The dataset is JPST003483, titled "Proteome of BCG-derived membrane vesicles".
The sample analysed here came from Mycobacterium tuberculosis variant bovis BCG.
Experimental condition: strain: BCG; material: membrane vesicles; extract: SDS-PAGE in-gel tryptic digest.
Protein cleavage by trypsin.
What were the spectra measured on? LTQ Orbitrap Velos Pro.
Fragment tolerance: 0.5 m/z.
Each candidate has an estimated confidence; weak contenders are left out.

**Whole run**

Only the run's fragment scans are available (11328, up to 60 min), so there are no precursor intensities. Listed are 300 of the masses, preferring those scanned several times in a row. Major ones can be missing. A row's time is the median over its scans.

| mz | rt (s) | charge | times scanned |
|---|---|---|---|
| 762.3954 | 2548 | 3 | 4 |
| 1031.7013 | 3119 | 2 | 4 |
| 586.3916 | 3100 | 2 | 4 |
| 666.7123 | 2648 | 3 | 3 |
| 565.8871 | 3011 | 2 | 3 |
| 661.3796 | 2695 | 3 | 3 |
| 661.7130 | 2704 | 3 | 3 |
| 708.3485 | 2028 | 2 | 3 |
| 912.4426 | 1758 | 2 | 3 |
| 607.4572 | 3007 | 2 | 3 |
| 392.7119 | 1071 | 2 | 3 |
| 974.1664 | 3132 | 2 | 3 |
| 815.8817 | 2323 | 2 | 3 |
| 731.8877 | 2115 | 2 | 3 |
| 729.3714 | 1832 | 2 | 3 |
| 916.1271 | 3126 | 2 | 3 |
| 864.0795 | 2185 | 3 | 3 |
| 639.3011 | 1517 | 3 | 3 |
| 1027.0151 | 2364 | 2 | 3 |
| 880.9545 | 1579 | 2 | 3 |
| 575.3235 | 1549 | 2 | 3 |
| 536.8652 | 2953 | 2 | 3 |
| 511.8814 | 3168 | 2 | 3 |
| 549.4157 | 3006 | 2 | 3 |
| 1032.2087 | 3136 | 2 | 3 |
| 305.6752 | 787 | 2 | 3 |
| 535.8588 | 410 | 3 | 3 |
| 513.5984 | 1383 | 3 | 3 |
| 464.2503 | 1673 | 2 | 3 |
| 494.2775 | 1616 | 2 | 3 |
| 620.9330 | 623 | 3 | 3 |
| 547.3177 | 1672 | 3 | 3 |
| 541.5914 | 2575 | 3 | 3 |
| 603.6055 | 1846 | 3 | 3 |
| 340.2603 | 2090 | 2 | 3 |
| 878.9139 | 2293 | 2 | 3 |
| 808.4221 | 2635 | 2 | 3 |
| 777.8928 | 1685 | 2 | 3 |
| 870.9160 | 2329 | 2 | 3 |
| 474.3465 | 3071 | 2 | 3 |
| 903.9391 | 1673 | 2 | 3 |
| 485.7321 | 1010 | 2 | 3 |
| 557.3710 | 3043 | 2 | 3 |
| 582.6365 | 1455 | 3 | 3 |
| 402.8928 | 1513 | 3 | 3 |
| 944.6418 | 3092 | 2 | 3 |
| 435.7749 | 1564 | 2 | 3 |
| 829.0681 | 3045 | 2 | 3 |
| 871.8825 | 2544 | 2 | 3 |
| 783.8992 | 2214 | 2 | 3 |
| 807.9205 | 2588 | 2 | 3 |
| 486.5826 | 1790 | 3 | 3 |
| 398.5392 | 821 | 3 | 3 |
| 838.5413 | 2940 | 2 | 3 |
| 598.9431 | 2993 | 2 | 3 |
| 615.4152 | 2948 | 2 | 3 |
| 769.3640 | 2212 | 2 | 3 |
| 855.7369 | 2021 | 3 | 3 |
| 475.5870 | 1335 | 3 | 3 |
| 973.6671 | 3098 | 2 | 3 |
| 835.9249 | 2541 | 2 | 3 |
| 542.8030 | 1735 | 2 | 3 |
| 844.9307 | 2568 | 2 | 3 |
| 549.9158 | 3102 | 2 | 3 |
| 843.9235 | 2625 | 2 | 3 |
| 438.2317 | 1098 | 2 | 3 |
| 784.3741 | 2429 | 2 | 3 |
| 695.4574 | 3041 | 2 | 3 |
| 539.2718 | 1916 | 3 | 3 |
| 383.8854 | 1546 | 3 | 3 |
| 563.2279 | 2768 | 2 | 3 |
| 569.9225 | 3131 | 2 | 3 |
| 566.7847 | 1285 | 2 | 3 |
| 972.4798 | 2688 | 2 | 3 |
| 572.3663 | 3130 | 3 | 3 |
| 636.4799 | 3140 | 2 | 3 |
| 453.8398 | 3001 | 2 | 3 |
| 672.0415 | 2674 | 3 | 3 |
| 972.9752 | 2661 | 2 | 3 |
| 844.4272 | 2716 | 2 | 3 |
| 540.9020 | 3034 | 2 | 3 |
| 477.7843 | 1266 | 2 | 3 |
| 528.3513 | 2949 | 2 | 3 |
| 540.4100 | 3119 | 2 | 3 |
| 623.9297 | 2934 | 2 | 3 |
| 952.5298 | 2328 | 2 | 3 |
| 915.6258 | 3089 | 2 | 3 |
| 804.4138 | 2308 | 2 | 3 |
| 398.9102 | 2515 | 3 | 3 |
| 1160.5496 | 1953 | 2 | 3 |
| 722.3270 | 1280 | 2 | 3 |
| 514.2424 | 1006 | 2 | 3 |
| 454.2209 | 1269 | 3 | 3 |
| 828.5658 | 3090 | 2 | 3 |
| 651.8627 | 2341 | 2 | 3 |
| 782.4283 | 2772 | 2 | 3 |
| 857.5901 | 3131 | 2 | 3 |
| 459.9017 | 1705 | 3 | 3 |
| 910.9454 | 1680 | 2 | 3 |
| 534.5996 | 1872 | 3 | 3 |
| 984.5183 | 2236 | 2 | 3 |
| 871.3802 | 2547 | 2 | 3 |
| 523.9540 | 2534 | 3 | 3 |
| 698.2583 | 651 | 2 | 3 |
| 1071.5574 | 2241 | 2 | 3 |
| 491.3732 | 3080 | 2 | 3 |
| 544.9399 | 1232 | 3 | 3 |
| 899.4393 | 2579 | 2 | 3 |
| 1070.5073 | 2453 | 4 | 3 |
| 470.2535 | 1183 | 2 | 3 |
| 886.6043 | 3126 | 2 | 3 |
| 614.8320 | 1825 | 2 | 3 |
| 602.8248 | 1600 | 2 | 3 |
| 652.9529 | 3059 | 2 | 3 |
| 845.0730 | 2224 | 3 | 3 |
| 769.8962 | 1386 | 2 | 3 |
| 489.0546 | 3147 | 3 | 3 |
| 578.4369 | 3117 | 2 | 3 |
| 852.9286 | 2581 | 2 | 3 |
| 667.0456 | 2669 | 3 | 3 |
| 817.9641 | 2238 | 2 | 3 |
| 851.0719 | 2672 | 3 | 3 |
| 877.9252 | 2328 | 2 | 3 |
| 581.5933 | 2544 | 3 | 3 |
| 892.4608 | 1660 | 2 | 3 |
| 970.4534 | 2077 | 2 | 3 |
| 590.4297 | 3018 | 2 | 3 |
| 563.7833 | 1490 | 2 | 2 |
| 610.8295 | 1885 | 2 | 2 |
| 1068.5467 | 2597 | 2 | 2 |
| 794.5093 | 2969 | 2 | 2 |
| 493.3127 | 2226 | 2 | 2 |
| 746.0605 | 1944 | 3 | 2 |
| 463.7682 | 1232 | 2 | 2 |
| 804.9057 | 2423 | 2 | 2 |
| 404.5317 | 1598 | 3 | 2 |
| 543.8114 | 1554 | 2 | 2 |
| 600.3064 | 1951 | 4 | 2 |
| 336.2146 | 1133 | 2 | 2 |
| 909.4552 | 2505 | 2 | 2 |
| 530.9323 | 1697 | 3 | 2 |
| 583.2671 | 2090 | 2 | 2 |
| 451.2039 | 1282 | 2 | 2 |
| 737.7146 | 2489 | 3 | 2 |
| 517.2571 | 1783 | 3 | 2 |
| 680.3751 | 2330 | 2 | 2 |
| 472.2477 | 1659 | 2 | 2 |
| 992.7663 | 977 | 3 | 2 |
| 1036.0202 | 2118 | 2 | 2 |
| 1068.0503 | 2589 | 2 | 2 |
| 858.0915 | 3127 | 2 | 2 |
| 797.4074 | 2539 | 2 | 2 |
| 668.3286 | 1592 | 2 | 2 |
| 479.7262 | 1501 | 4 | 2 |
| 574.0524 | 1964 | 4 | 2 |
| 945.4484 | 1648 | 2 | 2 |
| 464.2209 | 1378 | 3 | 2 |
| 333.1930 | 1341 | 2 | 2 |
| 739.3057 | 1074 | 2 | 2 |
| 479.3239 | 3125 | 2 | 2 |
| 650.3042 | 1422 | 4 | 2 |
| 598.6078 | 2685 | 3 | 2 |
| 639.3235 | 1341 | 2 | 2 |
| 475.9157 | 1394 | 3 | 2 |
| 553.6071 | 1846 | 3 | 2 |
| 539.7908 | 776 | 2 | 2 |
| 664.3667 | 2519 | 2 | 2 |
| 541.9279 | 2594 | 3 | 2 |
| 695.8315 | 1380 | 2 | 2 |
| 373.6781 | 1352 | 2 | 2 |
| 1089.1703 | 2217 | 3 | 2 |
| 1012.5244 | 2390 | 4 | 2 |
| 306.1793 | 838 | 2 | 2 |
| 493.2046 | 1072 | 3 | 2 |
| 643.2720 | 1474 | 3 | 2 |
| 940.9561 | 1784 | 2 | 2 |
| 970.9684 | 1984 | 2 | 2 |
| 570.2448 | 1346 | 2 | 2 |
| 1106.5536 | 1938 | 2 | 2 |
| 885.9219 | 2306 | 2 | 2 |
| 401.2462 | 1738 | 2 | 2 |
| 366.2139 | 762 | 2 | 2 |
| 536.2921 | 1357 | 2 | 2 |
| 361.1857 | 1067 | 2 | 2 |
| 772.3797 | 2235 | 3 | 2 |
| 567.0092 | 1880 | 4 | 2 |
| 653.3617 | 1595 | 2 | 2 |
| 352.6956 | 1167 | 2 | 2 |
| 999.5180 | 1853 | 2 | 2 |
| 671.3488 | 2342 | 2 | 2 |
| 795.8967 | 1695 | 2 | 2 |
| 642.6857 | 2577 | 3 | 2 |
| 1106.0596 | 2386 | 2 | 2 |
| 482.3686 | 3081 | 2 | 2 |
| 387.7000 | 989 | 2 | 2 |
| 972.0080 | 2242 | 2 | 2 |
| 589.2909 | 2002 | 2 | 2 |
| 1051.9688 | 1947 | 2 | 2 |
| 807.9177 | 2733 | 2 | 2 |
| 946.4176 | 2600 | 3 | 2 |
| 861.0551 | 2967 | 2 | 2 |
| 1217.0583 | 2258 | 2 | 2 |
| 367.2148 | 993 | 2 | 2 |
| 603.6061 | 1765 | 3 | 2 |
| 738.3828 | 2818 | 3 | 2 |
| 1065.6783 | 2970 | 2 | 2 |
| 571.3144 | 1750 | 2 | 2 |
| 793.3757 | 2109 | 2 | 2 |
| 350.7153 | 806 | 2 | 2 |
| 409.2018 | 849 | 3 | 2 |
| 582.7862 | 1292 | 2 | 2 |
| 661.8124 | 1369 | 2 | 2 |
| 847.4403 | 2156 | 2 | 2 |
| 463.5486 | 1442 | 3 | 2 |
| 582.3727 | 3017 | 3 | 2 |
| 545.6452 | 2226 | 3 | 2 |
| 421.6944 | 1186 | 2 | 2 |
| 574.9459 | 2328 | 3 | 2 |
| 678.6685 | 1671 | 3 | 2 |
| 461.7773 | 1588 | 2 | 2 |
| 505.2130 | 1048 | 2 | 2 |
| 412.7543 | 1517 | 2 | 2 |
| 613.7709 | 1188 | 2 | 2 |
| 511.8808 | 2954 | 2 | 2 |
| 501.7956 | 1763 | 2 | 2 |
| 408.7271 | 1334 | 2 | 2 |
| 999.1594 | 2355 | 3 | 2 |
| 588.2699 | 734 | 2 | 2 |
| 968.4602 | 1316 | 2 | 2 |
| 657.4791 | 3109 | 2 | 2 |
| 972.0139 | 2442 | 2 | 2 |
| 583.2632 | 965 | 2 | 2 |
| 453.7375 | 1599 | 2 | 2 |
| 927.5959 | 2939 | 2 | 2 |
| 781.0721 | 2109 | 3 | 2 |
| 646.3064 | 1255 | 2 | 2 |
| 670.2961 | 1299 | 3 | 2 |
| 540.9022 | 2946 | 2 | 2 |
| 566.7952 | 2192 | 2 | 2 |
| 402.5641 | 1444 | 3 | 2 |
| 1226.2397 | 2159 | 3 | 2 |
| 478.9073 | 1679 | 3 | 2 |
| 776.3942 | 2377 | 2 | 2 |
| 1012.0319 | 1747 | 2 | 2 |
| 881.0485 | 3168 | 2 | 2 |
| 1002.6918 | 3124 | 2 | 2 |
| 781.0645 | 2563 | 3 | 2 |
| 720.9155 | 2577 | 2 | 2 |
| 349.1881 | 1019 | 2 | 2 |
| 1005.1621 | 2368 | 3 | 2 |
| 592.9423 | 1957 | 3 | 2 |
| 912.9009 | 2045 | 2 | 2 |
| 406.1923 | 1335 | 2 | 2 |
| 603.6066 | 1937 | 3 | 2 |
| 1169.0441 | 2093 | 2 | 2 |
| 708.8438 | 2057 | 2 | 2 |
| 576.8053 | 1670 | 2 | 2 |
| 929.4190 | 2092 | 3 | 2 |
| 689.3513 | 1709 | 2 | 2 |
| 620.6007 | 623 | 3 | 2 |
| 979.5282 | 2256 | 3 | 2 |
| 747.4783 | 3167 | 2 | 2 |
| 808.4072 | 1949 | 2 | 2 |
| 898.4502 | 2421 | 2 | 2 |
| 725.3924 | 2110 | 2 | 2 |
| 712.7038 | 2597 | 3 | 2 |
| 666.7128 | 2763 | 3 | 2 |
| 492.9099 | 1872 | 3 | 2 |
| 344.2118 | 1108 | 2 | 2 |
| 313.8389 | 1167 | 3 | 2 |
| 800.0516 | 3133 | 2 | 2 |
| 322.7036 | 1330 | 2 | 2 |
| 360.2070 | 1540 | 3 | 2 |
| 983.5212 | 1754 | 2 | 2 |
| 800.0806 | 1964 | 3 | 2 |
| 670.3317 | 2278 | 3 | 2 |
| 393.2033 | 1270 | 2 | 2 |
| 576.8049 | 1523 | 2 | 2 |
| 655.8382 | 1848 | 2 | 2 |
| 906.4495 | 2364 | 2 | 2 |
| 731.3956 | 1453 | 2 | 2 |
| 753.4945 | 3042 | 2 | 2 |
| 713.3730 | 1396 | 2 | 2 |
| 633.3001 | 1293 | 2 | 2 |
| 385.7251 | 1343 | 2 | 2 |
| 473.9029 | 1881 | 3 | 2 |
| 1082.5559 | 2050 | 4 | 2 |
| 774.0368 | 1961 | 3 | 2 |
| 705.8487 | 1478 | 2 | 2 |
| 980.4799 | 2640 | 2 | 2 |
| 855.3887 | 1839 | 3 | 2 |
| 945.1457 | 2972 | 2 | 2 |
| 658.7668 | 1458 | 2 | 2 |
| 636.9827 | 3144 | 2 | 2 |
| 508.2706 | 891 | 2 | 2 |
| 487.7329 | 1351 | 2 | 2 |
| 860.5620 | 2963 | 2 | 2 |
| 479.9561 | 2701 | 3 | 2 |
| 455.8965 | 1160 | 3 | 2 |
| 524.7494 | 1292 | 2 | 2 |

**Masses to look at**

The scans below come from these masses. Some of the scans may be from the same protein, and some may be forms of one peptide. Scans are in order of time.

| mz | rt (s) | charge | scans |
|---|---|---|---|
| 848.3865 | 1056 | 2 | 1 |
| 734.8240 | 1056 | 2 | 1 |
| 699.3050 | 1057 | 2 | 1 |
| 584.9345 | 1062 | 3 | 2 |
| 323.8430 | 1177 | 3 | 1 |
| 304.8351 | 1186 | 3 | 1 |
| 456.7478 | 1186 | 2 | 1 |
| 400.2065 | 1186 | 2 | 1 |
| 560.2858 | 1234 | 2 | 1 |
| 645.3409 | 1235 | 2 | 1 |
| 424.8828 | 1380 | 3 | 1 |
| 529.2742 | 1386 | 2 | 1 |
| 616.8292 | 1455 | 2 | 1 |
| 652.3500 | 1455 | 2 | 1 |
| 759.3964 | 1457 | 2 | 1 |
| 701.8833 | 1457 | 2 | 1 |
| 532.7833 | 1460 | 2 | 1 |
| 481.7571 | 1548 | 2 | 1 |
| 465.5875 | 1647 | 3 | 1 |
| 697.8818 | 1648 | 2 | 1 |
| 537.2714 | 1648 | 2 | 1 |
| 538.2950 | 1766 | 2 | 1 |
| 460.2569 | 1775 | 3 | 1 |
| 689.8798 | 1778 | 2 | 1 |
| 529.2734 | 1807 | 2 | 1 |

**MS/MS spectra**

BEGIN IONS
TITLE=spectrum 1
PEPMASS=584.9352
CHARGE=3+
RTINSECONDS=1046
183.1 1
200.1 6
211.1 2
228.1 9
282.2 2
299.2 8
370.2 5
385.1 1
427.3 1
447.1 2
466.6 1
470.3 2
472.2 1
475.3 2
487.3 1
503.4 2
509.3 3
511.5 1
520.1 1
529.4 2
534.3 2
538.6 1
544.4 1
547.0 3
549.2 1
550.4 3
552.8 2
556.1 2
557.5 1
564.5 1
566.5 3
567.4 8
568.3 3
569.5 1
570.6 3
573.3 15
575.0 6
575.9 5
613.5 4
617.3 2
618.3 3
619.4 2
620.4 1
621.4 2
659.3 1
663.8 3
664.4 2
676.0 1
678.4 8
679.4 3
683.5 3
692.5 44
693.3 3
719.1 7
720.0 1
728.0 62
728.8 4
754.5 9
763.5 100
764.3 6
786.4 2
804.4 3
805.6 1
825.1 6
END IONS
Candidate: NLAAGTDEQH[+57.0215]PDSQGR 55%; or NLAAGTDE[+57.0215]QHPDSQGR 10%; or NLAAGTD[+57.0215]EQHPDSQGR 5%
Fragment annotation (first sequence): a2 (200.1); b2 (228.1); b3 (299.2); b4 (370.2); y10^2 (613.5); y11^2 (663.8); y12^2 (692.5); y13^2 (728.0); y14-18^2 (754.5); y14^2 (763.5)

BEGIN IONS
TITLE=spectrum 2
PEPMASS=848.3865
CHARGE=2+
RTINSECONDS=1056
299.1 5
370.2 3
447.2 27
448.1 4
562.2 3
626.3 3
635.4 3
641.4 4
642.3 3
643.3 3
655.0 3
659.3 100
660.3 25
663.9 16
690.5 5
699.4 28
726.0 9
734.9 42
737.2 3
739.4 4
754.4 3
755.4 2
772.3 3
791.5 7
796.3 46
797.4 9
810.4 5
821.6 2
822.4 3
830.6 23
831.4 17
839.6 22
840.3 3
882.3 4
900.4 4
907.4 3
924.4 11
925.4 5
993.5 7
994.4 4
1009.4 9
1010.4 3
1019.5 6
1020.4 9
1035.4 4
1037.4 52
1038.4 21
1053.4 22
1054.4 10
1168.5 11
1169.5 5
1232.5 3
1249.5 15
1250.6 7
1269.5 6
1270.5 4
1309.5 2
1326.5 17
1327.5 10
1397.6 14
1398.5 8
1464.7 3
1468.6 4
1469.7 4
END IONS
Candidate: NLAAGTDEQHPDSQGR 99%
Fragment annotation: b3 (299.1); b4 (370.2); y4 (447.2); y4+i (448.1); y5 (562.2); y11^2 (635.4); y6-18 (641.4); b7 (643.3); y6 (659.3); y6+i (660.3); y12^2 (663.9); y13^2 (699.4); y14-18^2 (726.0); y14^2 (734.9); b8-18 (754.4); b8 (772.3); y15^2 (791.5); y7 (796.3); y7+i (797.4); parent-18^2 (839.6); b9-18 (882.3); b9 (900.4); y8-17 (907.4); y8 (924.4); y8+i (925.4); a10 (1009.4); b10-18 (1019.5); b10-17 (1020.4); y9-18 (1035.4); b10 (1037.4); b10+i (1038.4); y9 (1053.4); y9+i (1054.4); y10 (1168.5); y10+i (1169.5); b12-17 (1232.5); b12 (1249.5); b12+i (1250.6); y11 (1269.5); y11+i (1270.5); y12-17 (1309.5); y12 (1326.5); y12+i (1327.5); y13 (1397.6); y13+i (1398.5); b14 (1464.7); y14 (1468.6); y14+i (1469.7)

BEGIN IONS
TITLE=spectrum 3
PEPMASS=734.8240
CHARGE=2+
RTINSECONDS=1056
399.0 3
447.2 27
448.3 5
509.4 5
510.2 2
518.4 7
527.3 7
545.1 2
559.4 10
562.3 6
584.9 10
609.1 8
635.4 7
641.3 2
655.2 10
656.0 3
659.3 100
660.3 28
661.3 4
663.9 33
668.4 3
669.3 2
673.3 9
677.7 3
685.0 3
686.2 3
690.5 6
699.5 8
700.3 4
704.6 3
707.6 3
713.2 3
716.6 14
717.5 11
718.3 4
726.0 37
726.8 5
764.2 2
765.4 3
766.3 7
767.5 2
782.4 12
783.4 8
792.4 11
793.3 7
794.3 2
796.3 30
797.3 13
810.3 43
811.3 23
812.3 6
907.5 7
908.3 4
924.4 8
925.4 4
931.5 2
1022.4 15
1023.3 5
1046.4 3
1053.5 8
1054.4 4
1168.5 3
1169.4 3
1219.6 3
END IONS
Relative to scan 2, this peptide measures about 227.12 Da lighter. Shared peaks include scan 2's y4, y5, y6, y7, y8, y9, y10 and y12^2. Shifted by that mass: scan 2's b9 to 673.3 (b7 here), b10 to 810.3 (b8 here), b12 to 1022.4 (b10 here).
Candidate: AAGTDEQHPDSQGR 99%
Fragment annotation: y4 (447.2); y4+i (448.3); y5 (562.3); y10^2 (584.9); y6-18 (641.3); b7-18 (655.2); b7-18+i (656.0); y6 (659.3); y6+i (660.3); y12^2 (663.9); b7 (673.3); parent-18^2 (726.0); a8 (782.4); b8-18 (792.4); y7 (796.3); y7+i (797.3); b8 (810.3); b8+i (811.3); y8 (924.4); y8+i (925.4); b10 (1022.4); b10+i (1023.3); y9 (1053.5); y9+i (1054.4); y10 (1168.5); b12-18 (1219.6)

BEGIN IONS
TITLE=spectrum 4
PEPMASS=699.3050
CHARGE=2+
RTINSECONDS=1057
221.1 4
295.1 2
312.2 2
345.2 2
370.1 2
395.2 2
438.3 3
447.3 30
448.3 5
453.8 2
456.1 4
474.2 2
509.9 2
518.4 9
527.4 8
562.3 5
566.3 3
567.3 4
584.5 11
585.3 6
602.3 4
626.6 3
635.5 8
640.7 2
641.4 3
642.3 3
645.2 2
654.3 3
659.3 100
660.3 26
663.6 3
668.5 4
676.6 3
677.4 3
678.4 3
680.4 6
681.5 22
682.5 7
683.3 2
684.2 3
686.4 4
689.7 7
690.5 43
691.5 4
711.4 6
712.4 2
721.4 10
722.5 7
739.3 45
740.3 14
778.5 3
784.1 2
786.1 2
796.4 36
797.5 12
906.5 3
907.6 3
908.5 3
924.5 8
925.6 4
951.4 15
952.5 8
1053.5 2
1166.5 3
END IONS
Relative to scan 3, the neutral mass is about 71.04 Da lighter. The peaks in common include scan 3's y4, y5, y6, y7, y8 and y9. Shifted by that mass: that scan's b7 to 602.3 (b6 here), b8 to 739.3 (b7 here), b10 to 951.4 (b9 here).
Candidate: AGTDEQHPDSQGR 99%
Fragment annotation: b4 (345.2); y4 (447.3); y4+i (448.3); b5-18 (456.1); b5 (474.2); y9-18^2 (518.4); y9^2 (527.4); y5 (562.3); b6 (602.3); y6-18 (641.4); y6-17 (642.3); y6 (659.3); y6+i (660.3); parent-18^2 (690.5); a7 (711.4); b7-18 (721.4); b7 (739.3); b7+i (740.3); y7-18 (778.5); y7 (796.4); y7+i (797.5); y8-18 (906.5); y8 (924.5); y8+i (925.6); b9 (951.4); b9+i (952.5); y9 (1053.5); b11 (1166.5)

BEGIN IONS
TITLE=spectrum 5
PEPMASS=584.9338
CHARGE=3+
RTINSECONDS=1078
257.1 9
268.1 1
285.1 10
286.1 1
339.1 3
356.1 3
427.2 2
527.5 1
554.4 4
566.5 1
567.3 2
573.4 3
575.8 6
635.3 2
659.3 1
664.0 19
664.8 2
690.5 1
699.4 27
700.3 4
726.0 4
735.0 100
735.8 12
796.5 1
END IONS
Candidate: [+57.0215]-NLAAGTDEQHPDSQGR 35%
Fragment annotation: a2 (257.1); b2 (285.1); b3-17 (339.1); b3 (356.1); b4 (427.2); b6-18 (567.3); y10-18^2 (575.8); y11^2 (635.3); y6 (659.3); y12^2 (664.0); y13^2 (699.4); y14-18^2 (726.0); y14^2 (735.0)

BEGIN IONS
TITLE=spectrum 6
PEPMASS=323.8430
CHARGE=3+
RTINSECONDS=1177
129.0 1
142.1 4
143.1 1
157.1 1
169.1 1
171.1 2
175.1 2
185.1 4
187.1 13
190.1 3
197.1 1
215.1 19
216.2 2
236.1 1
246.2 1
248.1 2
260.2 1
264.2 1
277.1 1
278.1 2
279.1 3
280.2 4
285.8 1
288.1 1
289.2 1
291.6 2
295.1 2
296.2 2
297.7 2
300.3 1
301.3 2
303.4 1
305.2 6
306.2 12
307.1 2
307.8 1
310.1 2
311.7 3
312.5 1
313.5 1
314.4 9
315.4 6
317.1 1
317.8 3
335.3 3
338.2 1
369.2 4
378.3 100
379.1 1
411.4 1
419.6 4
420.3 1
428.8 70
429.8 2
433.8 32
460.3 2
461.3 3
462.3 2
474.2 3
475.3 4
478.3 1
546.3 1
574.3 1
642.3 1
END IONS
Candidate: ITLSADH[+57.0215]R 90%
Fragment annotation: y1 (175.1); a2 (187.1); b2 (215.1); y4^2 (278.1); y2 (369.2); y6^2 (378.3); y7^2 (428.8)

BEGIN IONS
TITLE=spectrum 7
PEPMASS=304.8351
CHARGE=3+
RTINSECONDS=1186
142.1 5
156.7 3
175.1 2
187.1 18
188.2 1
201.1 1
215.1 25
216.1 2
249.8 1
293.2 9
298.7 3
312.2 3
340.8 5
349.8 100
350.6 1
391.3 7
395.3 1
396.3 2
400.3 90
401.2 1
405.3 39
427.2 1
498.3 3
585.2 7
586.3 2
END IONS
Compared with scan 6, this peptide measures about 57.02 Da lighter. Recurring here: that scan's b2. Shifted by that mass, divided by the ion's charge: that scan's y2 to 312.2, y6^2 to 349.8, y7^2 to 400.3.
Candidate: ITLSADHR 99%
Fragment annotation: y2^2 (156.7); a2 (187.1); b2 (215.1); y5^2 (293.2); y2 (312.2); y6-18^2 (340.8); y6^2 (349.8); y7-18^2 (391.3); y7^2 (400.3); y4 (498.3); y5 (585.2); y5+i (586.3)

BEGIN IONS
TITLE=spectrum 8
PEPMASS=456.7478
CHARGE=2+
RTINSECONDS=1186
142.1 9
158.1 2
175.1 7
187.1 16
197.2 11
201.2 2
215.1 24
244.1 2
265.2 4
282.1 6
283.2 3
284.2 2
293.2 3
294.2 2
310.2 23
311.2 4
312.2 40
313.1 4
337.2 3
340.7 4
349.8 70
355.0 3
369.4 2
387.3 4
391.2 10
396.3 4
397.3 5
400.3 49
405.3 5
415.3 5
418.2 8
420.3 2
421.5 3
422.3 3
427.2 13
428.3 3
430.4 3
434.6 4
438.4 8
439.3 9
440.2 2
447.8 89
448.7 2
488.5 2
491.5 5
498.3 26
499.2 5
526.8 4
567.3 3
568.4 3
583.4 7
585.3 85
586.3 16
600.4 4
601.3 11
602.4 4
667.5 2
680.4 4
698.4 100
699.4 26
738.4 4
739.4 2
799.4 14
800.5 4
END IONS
The same neutral mass as scan 7, at another charge and at about the same time. Shared peaks include that scan's b2, y2, y4, y5, y6^2 and y7^2.
Candidate: ITLSADHR 99%
Fragment annotation: y1-17 (158.1); y1 (175.1); a2 (187.1); b2-18 (197.2); b2 (215.1); b3-18 (310.2); y2 (312.2); y6^2 (349.8); a4 (387.3); y7-18^2 (391.2); b4-18 (397.3); y7^2 (400.3); b4 (415.3); y3 (427.2); y3+i (428.3); parent-18^2 (447.8); y4 (498.3); y4+i (499.2); y5-18 (567.3); b6-18 (583.4); y5 (585.3); y5+i (586.3); b6 (601.3); b6+i (602.4); y6-18 (680.4); y6 (698.4); y6+i (699.4); b7 (738.4); b7+i (739.4); y7 (799.4); y7+i (800.5)

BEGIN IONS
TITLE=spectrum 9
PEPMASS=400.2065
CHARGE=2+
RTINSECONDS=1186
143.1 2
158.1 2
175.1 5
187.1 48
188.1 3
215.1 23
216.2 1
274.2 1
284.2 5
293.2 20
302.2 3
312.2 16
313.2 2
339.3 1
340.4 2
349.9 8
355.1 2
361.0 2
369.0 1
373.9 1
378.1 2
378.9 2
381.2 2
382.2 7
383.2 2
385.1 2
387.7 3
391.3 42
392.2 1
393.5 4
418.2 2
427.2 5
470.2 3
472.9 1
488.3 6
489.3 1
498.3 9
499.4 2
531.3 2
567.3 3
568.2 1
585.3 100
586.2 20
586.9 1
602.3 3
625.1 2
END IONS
Compared with scan 8, this peptide measures about 113.08 Da lighter. The peaks in common include that scan's y1, y2, y3, y4, y5 and y6^2. Shifted by that mass: scan 8's b4 to 302.2 (b3 here), b6 to 488.3 (b5 here).
Candidate: TLSADHR 99%
Fragment annotation: y1-17 (158.1); y1 (175.1); a2 (187.1); b2 (215.1); y5^2 (293.2); b3 (302.2); y2 (312.2); y6^2 (349.9); parent-18^2 (391.3); y3 (427.2); b5-18 (470.2); b5 (488.3); b5+i (489.3); y4 (498.3); y4+i (499.4); y5-18 (567.3); y5 (585.3); y5+i (586.2)

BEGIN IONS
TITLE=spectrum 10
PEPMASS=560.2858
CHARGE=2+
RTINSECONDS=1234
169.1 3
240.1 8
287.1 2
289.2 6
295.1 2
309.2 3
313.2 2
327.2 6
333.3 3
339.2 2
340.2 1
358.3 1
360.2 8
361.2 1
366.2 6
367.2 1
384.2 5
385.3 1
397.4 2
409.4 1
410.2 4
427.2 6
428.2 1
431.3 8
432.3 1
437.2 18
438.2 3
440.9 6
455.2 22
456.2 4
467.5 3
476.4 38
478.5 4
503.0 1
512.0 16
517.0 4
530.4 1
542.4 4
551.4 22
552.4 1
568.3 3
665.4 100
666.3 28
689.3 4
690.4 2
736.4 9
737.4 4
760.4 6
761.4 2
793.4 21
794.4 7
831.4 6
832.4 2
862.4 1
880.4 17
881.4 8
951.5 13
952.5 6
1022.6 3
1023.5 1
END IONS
Candidate: PAASGAPHAAGGR 99%
Fragment annotation: b2 (169.1); b3 (240.1); y3 (289.2); b4-18 (309.2); b4 (327.2); y7^2 (333.3); y4 (360.2); y4+i (361.2); b5-18 (366.2); b5-18+i (367.2); b5 (384.2); b5+i (385.3); a6 (427.2); y5 (431.3); y5+i (432.3); b6-18 (437.2); y10^2 (440.9); b6 (455.2); b6+i (456.2); y11^2 (476.4); y12^2 (512.0); parent-18^2 (551.4); y6 (568.3); y7 (665.4); y7+i (666.3); b8 (689.3); b8+i (690.4); y8 (736.4); y8+i (737.4); b9 (760.4); b9+i (761.4); y9 (793.4); y9+i (794.4); b10 (831.4); b10+i (832.4); y10 (880.4); y10+i (881.4); y11 (951.5); y11+i (952.5); y12 (1022.6); y12+i (1023.5)

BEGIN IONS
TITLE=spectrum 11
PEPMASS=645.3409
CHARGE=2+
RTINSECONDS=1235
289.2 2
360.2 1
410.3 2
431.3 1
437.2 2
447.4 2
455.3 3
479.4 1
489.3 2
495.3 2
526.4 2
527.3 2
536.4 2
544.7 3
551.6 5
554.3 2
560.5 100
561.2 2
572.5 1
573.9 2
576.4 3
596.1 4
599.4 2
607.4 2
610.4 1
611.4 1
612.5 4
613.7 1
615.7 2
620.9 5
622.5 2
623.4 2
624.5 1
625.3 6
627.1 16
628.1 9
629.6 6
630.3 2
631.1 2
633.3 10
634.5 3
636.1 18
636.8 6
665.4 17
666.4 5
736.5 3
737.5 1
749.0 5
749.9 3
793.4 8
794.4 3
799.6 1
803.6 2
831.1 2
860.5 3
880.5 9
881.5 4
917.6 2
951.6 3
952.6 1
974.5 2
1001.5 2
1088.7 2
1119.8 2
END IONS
Against scan 10, this peptide measures about 170.11 Da heavier. The peaks in common include scan 10's y7, y8, y9, y10 and y11. Moved by the same mass: scan 10's b3 to 410.3 (b5 here), b6 to 625.3 (b8 here), b10 to 1001.5 (b12 here).
Candidate: VAPAASGAPHAAGGR 99%
Fragment annotation: b5 (410.3); y13^2 (560.5); b8 (625.3); parent-18^2 (636.1); y7 (665.4); y7+i (666.4); y8 (736.5); y8+i (737.5); y9 (793.4); y9+i (794.4); y10 (880.5); y10+i (881.5); y11 (951.6); y11+i (952.6); b12 (1001.5)

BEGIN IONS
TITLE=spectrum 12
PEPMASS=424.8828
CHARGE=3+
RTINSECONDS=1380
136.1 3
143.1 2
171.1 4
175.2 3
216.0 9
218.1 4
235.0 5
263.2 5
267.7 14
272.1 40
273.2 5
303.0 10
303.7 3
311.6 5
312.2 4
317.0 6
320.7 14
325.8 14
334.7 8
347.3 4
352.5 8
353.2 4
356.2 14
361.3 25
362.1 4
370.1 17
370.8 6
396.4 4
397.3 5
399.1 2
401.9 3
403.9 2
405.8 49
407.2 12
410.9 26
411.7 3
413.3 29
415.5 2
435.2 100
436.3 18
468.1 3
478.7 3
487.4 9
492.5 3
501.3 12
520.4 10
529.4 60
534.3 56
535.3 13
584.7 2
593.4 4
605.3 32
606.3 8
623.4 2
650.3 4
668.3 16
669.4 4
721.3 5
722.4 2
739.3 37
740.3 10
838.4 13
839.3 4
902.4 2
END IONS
Candidate: SQDHSLAVYPR 99%
Fragment annotation: imm. Y (136.1); y1 (175.2); b2 (216.0); y3^2 (218.1); y4^2 (267.7); y2 (272.1); y5^2 or a3 (303.0); b6-18^2 (325.8); b6^2 (334.7); b7-18^2 (361.3); b7^2 (370.1); b8-18^2 (410.9); y3 (435.2); y3+i (436.3); b4 (468.1); b9^2 (501.3); y9-18^2 (520.4); y9^2 (529.4); y4 (534.3); y4+i (535.3); y10^2 (593.4); y5 (605.3); y5+i (606.3); b6 (668.3); b6+i (669.4); b7-18 (721.3); b7-18+i (722.4); b7 (739.3); b7+i (740.3); b8 (838.4); b8+i (839.3)

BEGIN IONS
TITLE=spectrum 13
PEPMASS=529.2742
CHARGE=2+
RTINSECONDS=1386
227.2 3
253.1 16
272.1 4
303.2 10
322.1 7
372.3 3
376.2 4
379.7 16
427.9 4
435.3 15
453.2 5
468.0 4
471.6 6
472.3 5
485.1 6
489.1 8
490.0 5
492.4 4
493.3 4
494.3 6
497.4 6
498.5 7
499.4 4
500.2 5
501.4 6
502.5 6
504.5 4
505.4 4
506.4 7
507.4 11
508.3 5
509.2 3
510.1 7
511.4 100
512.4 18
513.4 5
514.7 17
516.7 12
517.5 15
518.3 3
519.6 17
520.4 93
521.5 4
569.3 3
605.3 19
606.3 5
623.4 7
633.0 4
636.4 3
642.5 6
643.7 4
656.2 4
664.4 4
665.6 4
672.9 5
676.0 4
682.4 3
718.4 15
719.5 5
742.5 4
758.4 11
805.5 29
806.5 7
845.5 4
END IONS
Compared with scan 12, the neutral mass is about 215.09 Da lighter. The peaks in common include scan 12's y2 and y3. Moved by the same mass: that scan's b4 to 253.1 (b2 here), b6 to 453.2 (b4 here), b8 to 623.4 (b6 here).
Candidate: DHSLAVYPR 99%
Fragment annotation: b2 (253.1); y2 (272.1); y5^2 or b6-18^2 (303.2); b3-18 (322.1); y3 (435.3); b4 (453.2); parent-18^2 (520.4); y5 or b6-18 (605.3); b6 (623.4); y6 (718.4); y6+i (719.5); y7 (805.5); y7+i (806.5)

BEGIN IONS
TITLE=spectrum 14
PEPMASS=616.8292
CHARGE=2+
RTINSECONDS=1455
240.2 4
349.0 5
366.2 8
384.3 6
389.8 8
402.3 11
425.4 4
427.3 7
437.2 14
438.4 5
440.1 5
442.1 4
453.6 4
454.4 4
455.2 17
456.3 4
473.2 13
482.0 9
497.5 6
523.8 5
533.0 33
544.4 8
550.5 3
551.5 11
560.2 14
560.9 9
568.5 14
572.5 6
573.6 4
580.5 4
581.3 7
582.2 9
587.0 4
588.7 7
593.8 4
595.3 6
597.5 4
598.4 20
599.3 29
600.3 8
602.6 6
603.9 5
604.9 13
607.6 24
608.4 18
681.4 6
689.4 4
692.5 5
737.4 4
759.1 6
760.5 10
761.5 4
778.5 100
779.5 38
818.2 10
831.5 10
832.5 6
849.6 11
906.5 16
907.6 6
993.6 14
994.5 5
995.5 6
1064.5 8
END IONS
Compared with scan 10, this peptide measures about 113.09 Da heavier. The peaks in common include that scan's b3, b6, b8, b9 and b10. Shifted by that mass: scan 10's y3 to 402.3 (y4 here), y4 to 473.2 (y5 here), y5 to 544.4 (y6 here), y6 to 681.4 (y7 here), y7 to 778.5 (y8 here).
Candidate: PAASGAPHAAGGRL 99%
Fragment annotation: b3 (240.2); b5-18 (366.2); y8^2 (389.8); y4 (402.3); y9^2 (425.4); a6 (427.3); b6-18 (437.2); b6-18+i (438.4); b6 (455.2); y5 (473.2); y11^2 (497.5); y12^2 (533.0); y6 (544.4); b13^2 (551.5); y13^2 (568.5); y7 (681.4); b8 (689.4); b9 (760.5); y8 (778.5); y8+i (779.5); b10 (831.5); y9 (849.6); y10 (906.5); y10+i (907.6); y11 (993.6); y11+i (994.5); y12 (1064.5)

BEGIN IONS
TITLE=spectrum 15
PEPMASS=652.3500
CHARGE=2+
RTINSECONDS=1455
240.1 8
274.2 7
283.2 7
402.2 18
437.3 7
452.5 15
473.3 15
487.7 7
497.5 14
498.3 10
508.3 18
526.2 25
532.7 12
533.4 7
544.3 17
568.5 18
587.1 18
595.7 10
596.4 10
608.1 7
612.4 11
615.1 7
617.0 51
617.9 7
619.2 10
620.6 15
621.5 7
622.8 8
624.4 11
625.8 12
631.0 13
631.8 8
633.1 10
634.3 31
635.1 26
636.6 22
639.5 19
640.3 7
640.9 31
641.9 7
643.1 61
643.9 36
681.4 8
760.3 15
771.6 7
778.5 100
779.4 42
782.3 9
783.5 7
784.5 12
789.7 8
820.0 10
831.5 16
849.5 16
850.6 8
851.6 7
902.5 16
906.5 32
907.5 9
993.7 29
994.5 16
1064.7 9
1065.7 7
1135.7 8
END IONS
Compared with scan 14, the neutral mass is about 71.04 Da heavier. The peaks in common include scan 14's y8, y9, y10, y11, y11^2, y12, y12^2 and y13^2. Shifted by that mass: that scan's b6 to 526.2 (b7 here), b8 to 760.3 (b9 here), b10 to 902.5 (b11 here).
Candidate: APAASGAPHAAGGRL 99%
Fragment annotation: b3 (240.1); a4 (283.2); y4 (402.2); b6-18 (437.3); y5 (473.3); y11^2 (497.5); b7-18 (508.3); b7 (526.2); y12^2 (532.7); y6 (544.3); y13^2 (568.5); y14^2 (617.0); parent-18^2 (643.1); y7 (681.4); b9 (760.3); y8 (778.5); y8+i (779.4); y9 (849.5); y9+i (850.6); b11 (902.5); y10 (906.5); y10+i (907.5); y11 (993.7); y11+i (994.5); y12 (1064.7); y12+i (1065.7); y13 (1135.7)

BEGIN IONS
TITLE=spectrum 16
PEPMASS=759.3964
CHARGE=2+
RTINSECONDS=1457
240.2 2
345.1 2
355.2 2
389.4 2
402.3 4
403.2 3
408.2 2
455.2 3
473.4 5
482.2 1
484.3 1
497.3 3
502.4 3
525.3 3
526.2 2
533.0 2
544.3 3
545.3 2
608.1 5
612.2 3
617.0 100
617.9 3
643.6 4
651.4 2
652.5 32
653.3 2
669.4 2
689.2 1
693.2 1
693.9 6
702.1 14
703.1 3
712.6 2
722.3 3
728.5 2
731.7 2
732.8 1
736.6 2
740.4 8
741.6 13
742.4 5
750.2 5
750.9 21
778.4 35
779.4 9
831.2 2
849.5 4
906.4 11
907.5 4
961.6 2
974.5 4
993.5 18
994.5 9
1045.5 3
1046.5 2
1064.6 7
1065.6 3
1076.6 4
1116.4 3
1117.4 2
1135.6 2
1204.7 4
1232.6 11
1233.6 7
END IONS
Relative to scan 15, this peptide measures about 214.09 Da heavier. Recurring here: that scan's y6, y8, y9, y10, y11, y12, y12^2 and y14^2. Moved by the same mass: that scan's b7 to 740.4 (b9 here), b9 to 974.5 (b11 here).
Candidate: DVAPAASGAPHAAGGRL 99%
Fragment annotation: a4 (355.2); y4 (402.3); y5-18 (455.2); y5 (473.4); b6 (525.3); y12^2 (533.0); y6 (544.3); b7 (612.2); y14^2 (617.0); y15^2 (652.5); b8 (669.4); y16^2 (702.1); b9-18 (722.3); b9 (740.4); y8 (778.4); y8+i (779.4); y9 (849.5); y10 (906.4); y10+i (907.5); b11 (974.5); y11 (993.5); y11+i (994.5); b12 (1045.5); y12 (1064.6); y12+i (1065.6); y14 (1232.6); y14+i (1233.6)

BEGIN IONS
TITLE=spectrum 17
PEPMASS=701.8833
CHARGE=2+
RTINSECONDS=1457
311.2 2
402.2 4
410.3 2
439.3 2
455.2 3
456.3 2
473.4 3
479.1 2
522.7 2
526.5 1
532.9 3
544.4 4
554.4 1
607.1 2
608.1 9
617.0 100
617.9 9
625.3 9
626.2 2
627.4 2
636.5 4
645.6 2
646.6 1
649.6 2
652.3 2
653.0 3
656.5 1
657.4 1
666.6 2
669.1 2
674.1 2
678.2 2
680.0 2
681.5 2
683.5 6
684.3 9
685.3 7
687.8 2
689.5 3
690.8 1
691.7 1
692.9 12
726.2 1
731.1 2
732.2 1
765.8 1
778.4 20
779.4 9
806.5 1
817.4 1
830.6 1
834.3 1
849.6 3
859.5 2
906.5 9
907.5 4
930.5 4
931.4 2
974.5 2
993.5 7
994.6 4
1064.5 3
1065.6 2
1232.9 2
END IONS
Against scan 15, this peptide measures about 99.07 Da heavier. Shared peaks include scan 15's y7, y8, y9, y10, y11, y12, y12^2 and y14^2. Shifted by that mass: that scan's b7 to 625.3 (b8 here), b9 to 859.5 (b10 here).
Candidate: VAPAASGAPHAAGGRL 99%
Fragment annotation: a4 (311.2); y4 (402.2); y5-18 (455.2); y5 (473.4); y12^2 (532.9); y6 (544.4); y14^2 (617.0); b8 (625.3); b8+i (626.2); y7 (681.5); parent-18^2 (692.9); y8 (778.4); y8+i (779.4); y9 (849.6); b10 (859.5); y10 (906.5); y10+i (907.5); b11 (930.5); b11+i (931.4); y11 (993.5); y11+i (994.6); y12 (1064.5); y12+i (1065.6)

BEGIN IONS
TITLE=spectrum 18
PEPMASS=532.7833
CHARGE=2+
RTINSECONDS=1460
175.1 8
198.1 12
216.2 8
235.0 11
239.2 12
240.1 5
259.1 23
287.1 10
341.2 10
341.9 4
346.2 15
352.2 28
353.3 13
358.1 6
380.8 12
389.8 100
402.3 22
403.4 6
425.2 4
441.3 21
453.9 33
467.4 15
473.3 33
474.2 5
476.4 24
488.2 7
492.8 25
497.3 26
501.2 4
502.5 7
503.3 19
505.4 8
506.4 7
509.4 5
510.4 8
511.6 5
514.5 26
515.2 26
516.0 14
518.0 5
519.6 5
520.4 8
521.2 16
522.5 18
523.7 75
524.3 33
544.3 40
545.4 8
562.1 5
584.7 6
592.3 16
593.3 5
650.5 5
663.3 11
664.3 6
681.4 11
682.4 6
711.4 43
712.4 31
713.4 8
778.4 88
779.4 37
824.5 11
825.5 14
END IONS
Compared with scan 14, this peptide measures about 168.09 Da lighter. Shared peaks include scan 14's y4, y5, y6, y7, y8, y8^2, y9^2 and y11^2. Moved by the same mass, divided by the ion's charge: that scan's b6 to 287.1 (b4 here), b8 to 521.2 (b6 here), b9 to 592.3 (b7 here), b10 to 663.3 (b8 here), b13^2 to 467.4 (b11^2 here).
Candidate: ASGAPHAAGGRL 99%
Fragment annotation: b3-18 (198.1); b3 (216.2); a4 (259.1); b4 (287.1); y7^2 (341.2); y8^2 (389.8); y4 (402.3); y4+i (403.4); y9^2 (425.2); y10^2 (453.9); b11^2 (467.4); y5 (473.3); y5+i (474.2); y11^2 (497.3); b6-18 (503.3); b6 (521.2); parent-18^2 (523.7); y6 (544.3); y6+i (545.4); b7 (592.3); b7+i (593.3); b8 (663.3); y7 (681.4); y7+i (682.4); y8 (778.4); y8+i (779.4)

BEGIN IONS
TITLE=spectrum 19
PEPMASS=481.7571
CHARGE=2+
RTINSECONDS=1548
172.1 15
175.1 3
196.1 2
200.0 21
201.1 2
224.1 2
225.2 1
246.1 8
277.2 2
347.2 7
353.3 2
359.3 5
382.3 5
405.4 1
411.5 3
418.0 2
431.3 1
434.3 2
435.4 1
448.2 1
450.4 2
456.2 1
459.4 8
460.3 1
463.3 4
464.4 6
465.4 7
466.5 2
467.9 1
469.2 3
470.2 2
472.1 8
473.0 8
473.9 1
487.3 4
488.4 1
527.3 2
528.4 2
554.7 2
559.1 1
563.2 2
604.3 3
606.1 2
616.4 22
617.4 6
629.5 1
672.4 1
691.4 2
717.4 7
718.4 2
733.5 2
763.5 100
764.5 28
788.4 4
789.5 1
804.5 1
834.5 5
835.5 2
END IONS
Candidate: [+57.0215]-AAFEQLAR 85%
Fragment annotation: a2 (172.1); y1 (175.1); b2 (200.0); y2 (246.1); b3 (347.2); y3 (359.3); y6^2 (382.3); parent-18^2 (473.0); y4 (487.3); y4+i (488.4); b5 (604.3); y5 (616.4); y5+i (617.4); b6 (717.4); b6+i (718.4); y6 (763.5); y6+i (764.5); b7 (788.4); b7+i (789.5); y7 (834.5); y7+i (835.5)

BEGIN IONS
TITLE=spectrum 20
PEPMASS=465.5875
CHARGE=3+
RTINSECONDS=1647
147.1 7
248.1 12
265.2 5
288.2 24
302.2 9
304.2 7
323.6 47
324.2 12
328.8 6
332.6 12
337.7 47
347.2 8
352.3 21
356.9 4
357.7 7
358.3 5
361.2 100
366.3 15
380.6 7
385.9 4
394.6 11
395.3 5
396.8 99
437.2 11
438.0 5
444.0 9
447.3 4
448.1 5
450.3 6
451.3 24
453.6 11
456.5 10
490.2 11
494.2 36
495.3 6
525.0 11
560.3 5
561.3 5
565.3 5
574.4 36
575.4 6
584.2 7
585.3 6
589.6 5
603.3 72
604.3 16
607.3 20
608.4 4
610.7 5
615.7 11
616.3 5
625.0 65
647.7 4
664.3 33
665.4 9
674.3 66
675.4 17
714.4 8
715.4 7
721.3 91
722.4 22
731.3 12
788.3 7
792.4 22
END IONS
Candidate: FRDALAGGLM[+15.9949]VTK 99%
Fragment annotation: y1 (147.1); y2 (248.1); b5^2 (302.2); y6^2 (332.6); b6^2 (337.7); y3 (347.2); y7-18^2 (352.3); y7^2 (361.2); b7^2 (366.3); b8^2 (394.6); y8^2 (396.8); b9^2 (451.3); y9^2 (453.6); b4 (490.2); y4 (494.2); y4+i (495.3); b10^2 (525.0); b11^2 (574.4); b5 (603.3); b5+i (604.3); y5 (607.3); y5+i (608.4); b12^2 (625.0); y6 (664.3); y6+i (665.4); b6 (674.3); b6+i (675.4); y7 (721.3); y7+i (722.4); b7 (731.3); b8 (788.3); y8 (792.4)

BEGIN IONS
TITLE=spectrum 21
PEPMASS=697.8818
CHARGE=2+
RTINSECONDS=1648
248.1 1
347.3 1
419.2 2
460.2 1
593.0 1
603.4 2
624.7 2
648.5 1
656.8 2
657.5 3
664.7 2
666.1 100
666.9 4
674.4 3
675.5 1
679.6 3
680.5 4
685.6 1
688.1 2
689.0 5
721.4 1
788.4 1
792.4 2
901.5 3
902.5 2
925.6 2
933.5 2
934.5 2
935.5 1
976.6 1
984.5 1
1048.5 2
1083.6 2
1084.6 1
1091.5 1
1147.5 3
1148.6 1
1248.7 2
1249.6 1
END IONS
The same neutral mass as scan 20, at another charge and at about the same time. The peaks in common include that scan's b6, b8, y2 and y3.
Candidate: FRDALAGGLM[+15.9949]VTK 99%
Fragment annotation: y2 (248.1); y3 (347.3); b6-17 (657.5); b6 (674.4); b6+i (675.5); parent-18^2 (689.0); b8 (788.4); b9 (901.5); b9+i (902.5); b10 (1048.5); b11 (1147.5); b11+i (1148.6); b12 (1248.7); b12+i (1249.6)

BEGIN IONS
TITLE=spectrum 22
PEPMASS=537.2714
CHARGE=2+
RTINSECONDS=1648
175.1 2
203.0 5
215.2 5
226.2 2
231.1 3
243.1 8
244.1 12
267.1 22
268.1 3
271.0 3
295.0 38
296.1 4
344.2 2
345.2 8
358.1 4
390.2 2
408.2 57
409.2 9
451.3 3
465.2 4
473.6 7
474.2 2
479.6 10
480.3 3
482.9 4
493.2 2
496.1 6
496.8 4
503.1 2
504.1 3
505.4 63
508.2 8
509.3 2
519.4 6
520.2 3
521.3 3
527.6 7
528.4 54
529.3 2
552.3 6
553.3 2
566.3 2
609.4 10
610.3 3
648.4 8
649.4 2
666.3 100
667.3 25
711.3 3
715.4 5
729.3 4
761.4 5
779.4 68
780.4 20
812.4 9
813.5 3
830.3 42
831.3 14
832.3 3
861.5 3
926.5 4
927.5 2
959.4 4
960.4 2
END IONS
Candidate: M[+15.9949]FLGTYTPK 99%
Fragment annotation: y2-18 (226.2); y2 (244.1); a2 (267.1); b2 (295.0); y3 (345.2); b3 (408.2); b3+i (409.2); b4 (465.2); y4 (508.2); y4+i (509.3); parent-18^2 (528.4); b5 (566.3); y5 (609.4); y5+i (610.3); y6-18 (648.4); y6 (666.3); y6+i (667.3); b6-18 (711.3); b6 (729.3); y7-18 (761.4); y7 (779.4); y7+i (780.4); b7-18 (812.4); b7-18+i (813.5); b7 (830.3); b7+i (831.3); y8 (926.5)

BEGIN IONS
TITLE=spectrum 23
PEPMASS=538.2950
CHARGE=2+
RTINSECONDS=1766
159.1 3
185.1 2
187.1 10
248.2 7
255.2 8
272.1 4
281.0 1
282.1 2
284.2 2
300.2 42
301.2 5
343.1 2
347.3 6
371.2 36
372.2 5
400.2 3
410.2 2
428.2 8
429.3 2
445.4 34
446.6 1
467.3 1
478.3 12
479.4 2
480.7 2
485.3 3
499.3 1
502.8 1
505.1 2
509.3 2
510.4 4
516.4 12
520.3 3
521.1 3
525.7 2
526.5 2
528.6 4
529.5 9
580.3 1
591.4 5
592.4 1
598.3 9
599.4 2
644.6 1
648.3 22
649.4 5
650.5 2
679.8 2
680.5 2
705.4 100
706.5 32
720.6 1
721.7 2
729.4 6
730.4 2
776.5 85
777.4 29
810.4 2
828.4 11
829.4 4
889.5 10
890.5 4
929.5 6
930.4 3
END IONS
Relative to scan 21, the neutral mass is about 319.17 Da lighter. Shared peaks include that scan's y2 and y3. Moved by the same mass: that scan's b10 to 729.4 (b8 here), b11 to 828.4 (b9 here), b12 to 929.5 (b10 here).
Candidate: DALAGGLMVTK 99%
Fragment annotation: a2 (159.1); b2 (187.1); y2 (248.2); a3 (272.1); b3-18 (282.1); b3 (300.2); a4 (343.1); y3 (347.3); b4 (371.2); b4+i (372.2); a5 (400.2); b5 (428.2); b5+i (429.3); y9^2 (445.4); y4 (478.3); y4+i (479.4); b6 (485.3); parent-18^2 (529.5); b7-18 (580.3); y5 (591.4); y5+i (592.4); b7 (598.3); b7+i (599.4); y6 (648.3); y6+i (649.4); y7 (705.4); y7+i (706.5); b8 (729.4); b8+i (730.4); y8 (776.5); y8+i (777.4); b9 (828.4); b9+i (829.4); y9 (889.5); y9+i (890.5); b10 (929.5); b10+i (930.4)

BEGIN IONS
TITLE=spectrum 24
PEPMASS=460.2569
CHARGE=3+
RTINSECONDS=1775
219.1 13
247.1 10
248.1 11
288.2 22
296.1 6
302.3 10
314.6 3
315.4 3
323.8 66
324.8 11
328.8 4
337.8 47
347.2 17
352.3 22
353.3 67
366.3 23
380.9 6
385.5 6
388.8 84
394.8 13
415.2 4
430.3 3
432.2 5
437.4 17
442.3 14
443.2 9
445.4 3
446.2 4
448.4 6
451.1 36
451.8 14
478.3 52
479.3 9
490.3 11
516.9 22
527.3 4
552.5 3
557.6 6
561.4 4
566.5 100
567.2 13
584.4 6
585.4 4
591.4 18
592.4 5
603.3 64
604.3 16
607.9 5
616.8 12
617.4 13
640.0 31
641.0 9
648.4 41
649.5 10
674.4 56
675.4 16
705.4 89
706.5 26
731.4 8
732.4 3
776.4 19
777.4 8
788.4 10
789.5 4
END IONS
Against scan 20, this peptide measures about 15.99 Da lighter. Recurring here: that scan's b6^2, b7, b7^2, b8, b8^2, b9^2, y2 and y3. Moved by the same mass, divided by the ion's charge: scan 20's b10^2 to 516.9, b11^2 to 566.5, y4 to 478.3, y5 to 591.4, y6 to 648.4.
Candidate: FRDALAGGLMVTK 99%
Fragment annotation: y2 (248.1); y5^2 (296.1); b5^2 (302.3); b6^2 (337.8); y3 (347.2); y7^2 (353.3); b7^2 (366.3); y8^2 (388.8); b8^2 (394.8); b9-18^2 (442.3); y9^2 (445.4); b9^2 (451.1); y4 (478.3); y4+i (479.3); b4 (490.3); b10^2 (516.9); b11^2 (566.5); y5 (591.4); y5+i (592.4); b5 (603.3); b5+i (604.3); b12^2 or y12^2 (616.8); y6 (648.4); y6+i (649.5); b6 (674.4); b6+i (675.4); y7 (705.4); y7+i (706.5); b7 (731.4); b7+i (732.4); y8 (776.4); y8+i (777.4); b8 (788.4); b8+i (789.5)

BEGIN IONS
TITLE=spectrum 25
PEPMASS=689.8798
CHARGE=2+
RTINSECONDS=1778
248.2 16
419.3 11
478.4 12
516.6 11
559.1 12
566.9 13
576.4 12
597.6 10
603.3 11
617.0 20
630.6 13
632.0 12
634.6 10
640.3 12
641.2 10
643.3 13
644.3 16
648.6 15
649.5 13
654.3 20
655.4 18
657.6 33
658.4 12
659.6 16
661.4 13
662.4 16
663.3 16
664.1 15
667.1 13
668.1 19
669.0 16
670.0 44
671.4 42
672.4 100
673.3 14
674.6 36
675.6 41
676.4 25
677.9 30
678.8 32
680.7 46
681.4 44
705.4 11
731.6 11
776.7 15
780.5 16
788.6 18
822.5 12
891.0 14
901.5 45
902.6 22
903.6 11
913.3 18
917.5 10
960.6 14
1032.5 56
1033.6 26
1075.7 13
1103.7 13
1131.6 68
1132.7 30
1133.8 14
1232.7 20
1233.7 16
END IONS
The same neutral mass as scan 24, in a different charge state and at about the same time. The peaks in common include scan 24's b5, b6, b7, b8, y2, y4 and y7.
Candidate: FRDALAGGLMVTK 99%
Fragment annotation: y2 (248.2); b3 (419.3); y4 (478.4); b5 (603.3); b6 (674.6); parent-18^2 (680.7); y7 (705.4); b7 (731.6); b8 (788.6); b9 (901.5); b9+i (902.6); y10 (960.6); b10 (1032.5); b10+i (1033.6); y11 (1075.7); b11 (1131.6); b11+i (1132.7); b12 (1232.7); b12+i (1233.7)

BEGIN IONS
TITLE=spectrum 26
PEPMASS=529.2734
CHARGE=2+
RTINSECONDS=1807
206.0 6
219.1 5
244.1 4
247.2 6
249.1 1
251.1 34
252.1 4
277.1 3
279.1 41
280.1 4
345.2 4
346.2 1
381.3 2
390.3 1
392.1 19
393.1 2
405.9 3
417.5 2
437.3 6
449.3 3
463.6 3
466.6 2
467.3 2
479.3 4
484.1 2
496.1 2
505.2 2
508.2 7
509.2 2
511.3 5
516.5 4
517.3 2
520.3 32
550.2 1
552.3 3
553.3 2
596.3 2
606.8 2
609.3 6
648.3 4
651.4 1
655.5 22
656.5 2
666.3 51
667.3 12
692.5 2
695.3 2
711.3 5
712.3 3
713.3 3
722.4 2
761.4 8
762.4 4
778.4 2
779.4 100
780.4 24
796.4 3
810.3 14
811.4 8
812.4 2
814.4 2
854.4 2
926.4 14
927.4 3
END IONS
Relative to scan 22, this peptide measures about 16.00 Da lighter. Recurring here: scan 22's y2, y3, y4, y5, y6, y7 and y8. Moved by the same mass: that scan's b2 to 279.1, b3 to 392.1, b4 to 449.3, b5 to 550.2, b6 to 713.3.
Candidate: MFLGTYTPK 99%
Fragment annotation: y2 (244.1); a2 (251.1); b2 (279.1); y3 (345.2); b3 (392.1); b3+i (393.1); b4 (449.3); y4 (508.2); y4+i (509.2); parent-18^2 (520.3); b5 (550.2); y5 (609.3); y6-18 (648.3); y6 (666.3); y6+i (667.3); b6-18 (695.3); b6 (713.3); y7-18 (761.4); y7 (779.4); y7+i (780.4); b7-18 (796.4); b7 (814.4); y8 (926.4); y8+i (927.4)

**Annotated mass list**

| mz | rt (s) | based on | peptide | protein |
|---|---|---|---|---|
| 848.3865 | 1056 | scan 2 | NLAAGTDEQHPDSQGR | mraZ |
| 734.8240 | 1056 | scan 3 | AAGTDEQHPDSQGR | mraZ |
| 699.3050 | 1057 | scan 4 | AGTDEQHPDSQGR | mraZ |
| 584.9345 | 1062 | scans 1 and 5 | NLAAGTDEQH[+57.0215]PDSQGR (uncertain) | mraZ, if the peptide is right |
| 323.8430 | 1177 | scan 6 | ITLSADH[+57.0215]R | mraZ |
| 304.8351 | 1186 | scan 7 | ITLSADHR | mraZ |
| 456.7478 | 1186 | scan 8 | ITLSADHR | mraZ |
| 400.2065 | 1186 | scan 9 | TLSADHR | mraZ |
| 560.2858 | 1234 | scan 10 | PAASGAPHAAGGR | bfrB |
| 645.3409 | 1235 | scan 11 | VAPAASGAPHAAGGR | bfrB |
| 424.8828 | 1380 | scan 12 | SQDHSLAVYPR | mraZ |
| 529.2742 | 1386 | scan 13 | DHSLAVYPR | mraZ |
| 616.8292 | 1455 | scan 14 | PAASGAPHAAGGRL | bfrB |
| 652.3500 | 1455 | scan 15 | APAASGAPHAAGGRL | bfrB |
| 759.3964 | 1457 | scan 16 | DVAPAASGAPHAAGGRL | bfrB |
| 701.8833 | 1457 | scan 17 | VAPAASGAPHAAGGRL | bfrB |
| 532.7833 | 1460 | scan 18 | ASGAPHAAGGRL | bfrB |
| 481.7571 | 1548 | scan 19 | [+57.0215]-AAFEQLAR | mraZ |
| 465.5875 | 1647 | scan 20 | FRDALAGGLM[+15.9949]VTK | mraZ |
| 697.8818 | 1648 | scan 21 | FRDALAGGLM[+15.9949]VTK | mraZ |
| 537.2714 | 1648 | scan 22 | M[+15.9949]FLGTYTPK | mraZ |
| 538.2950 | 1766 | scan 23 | DALAGGLMVTK | mraZ |
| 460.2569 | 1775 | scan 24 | FRDALAGGLMVTK | mraZ |
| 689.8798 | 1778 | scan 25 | FRDALAGGLMVTK | mraZ |
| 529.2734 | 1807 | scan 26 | MFLGTYTPK | mraZ |

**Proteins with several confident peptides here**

- Scans 2, 3, 4, 6, 7, 8, 9, 12, 13, 19, 20, 21, 22, 23, 24, 25 and 26: 11 peptides of Transcriptional regulator MraZ (mraZ, P9WJN9). These scans cover residues 1-9, 22-53 and 71-94 of its 143 residues. Scans 1 and 5 may belong here too.
- Scans 10, 11, 14, 15, 16, 17 and 18: 7 peptides of Bacterioferritin BfrB (bfrB, P9WNE5). These scans cover residues 165-181 of its 181 residues.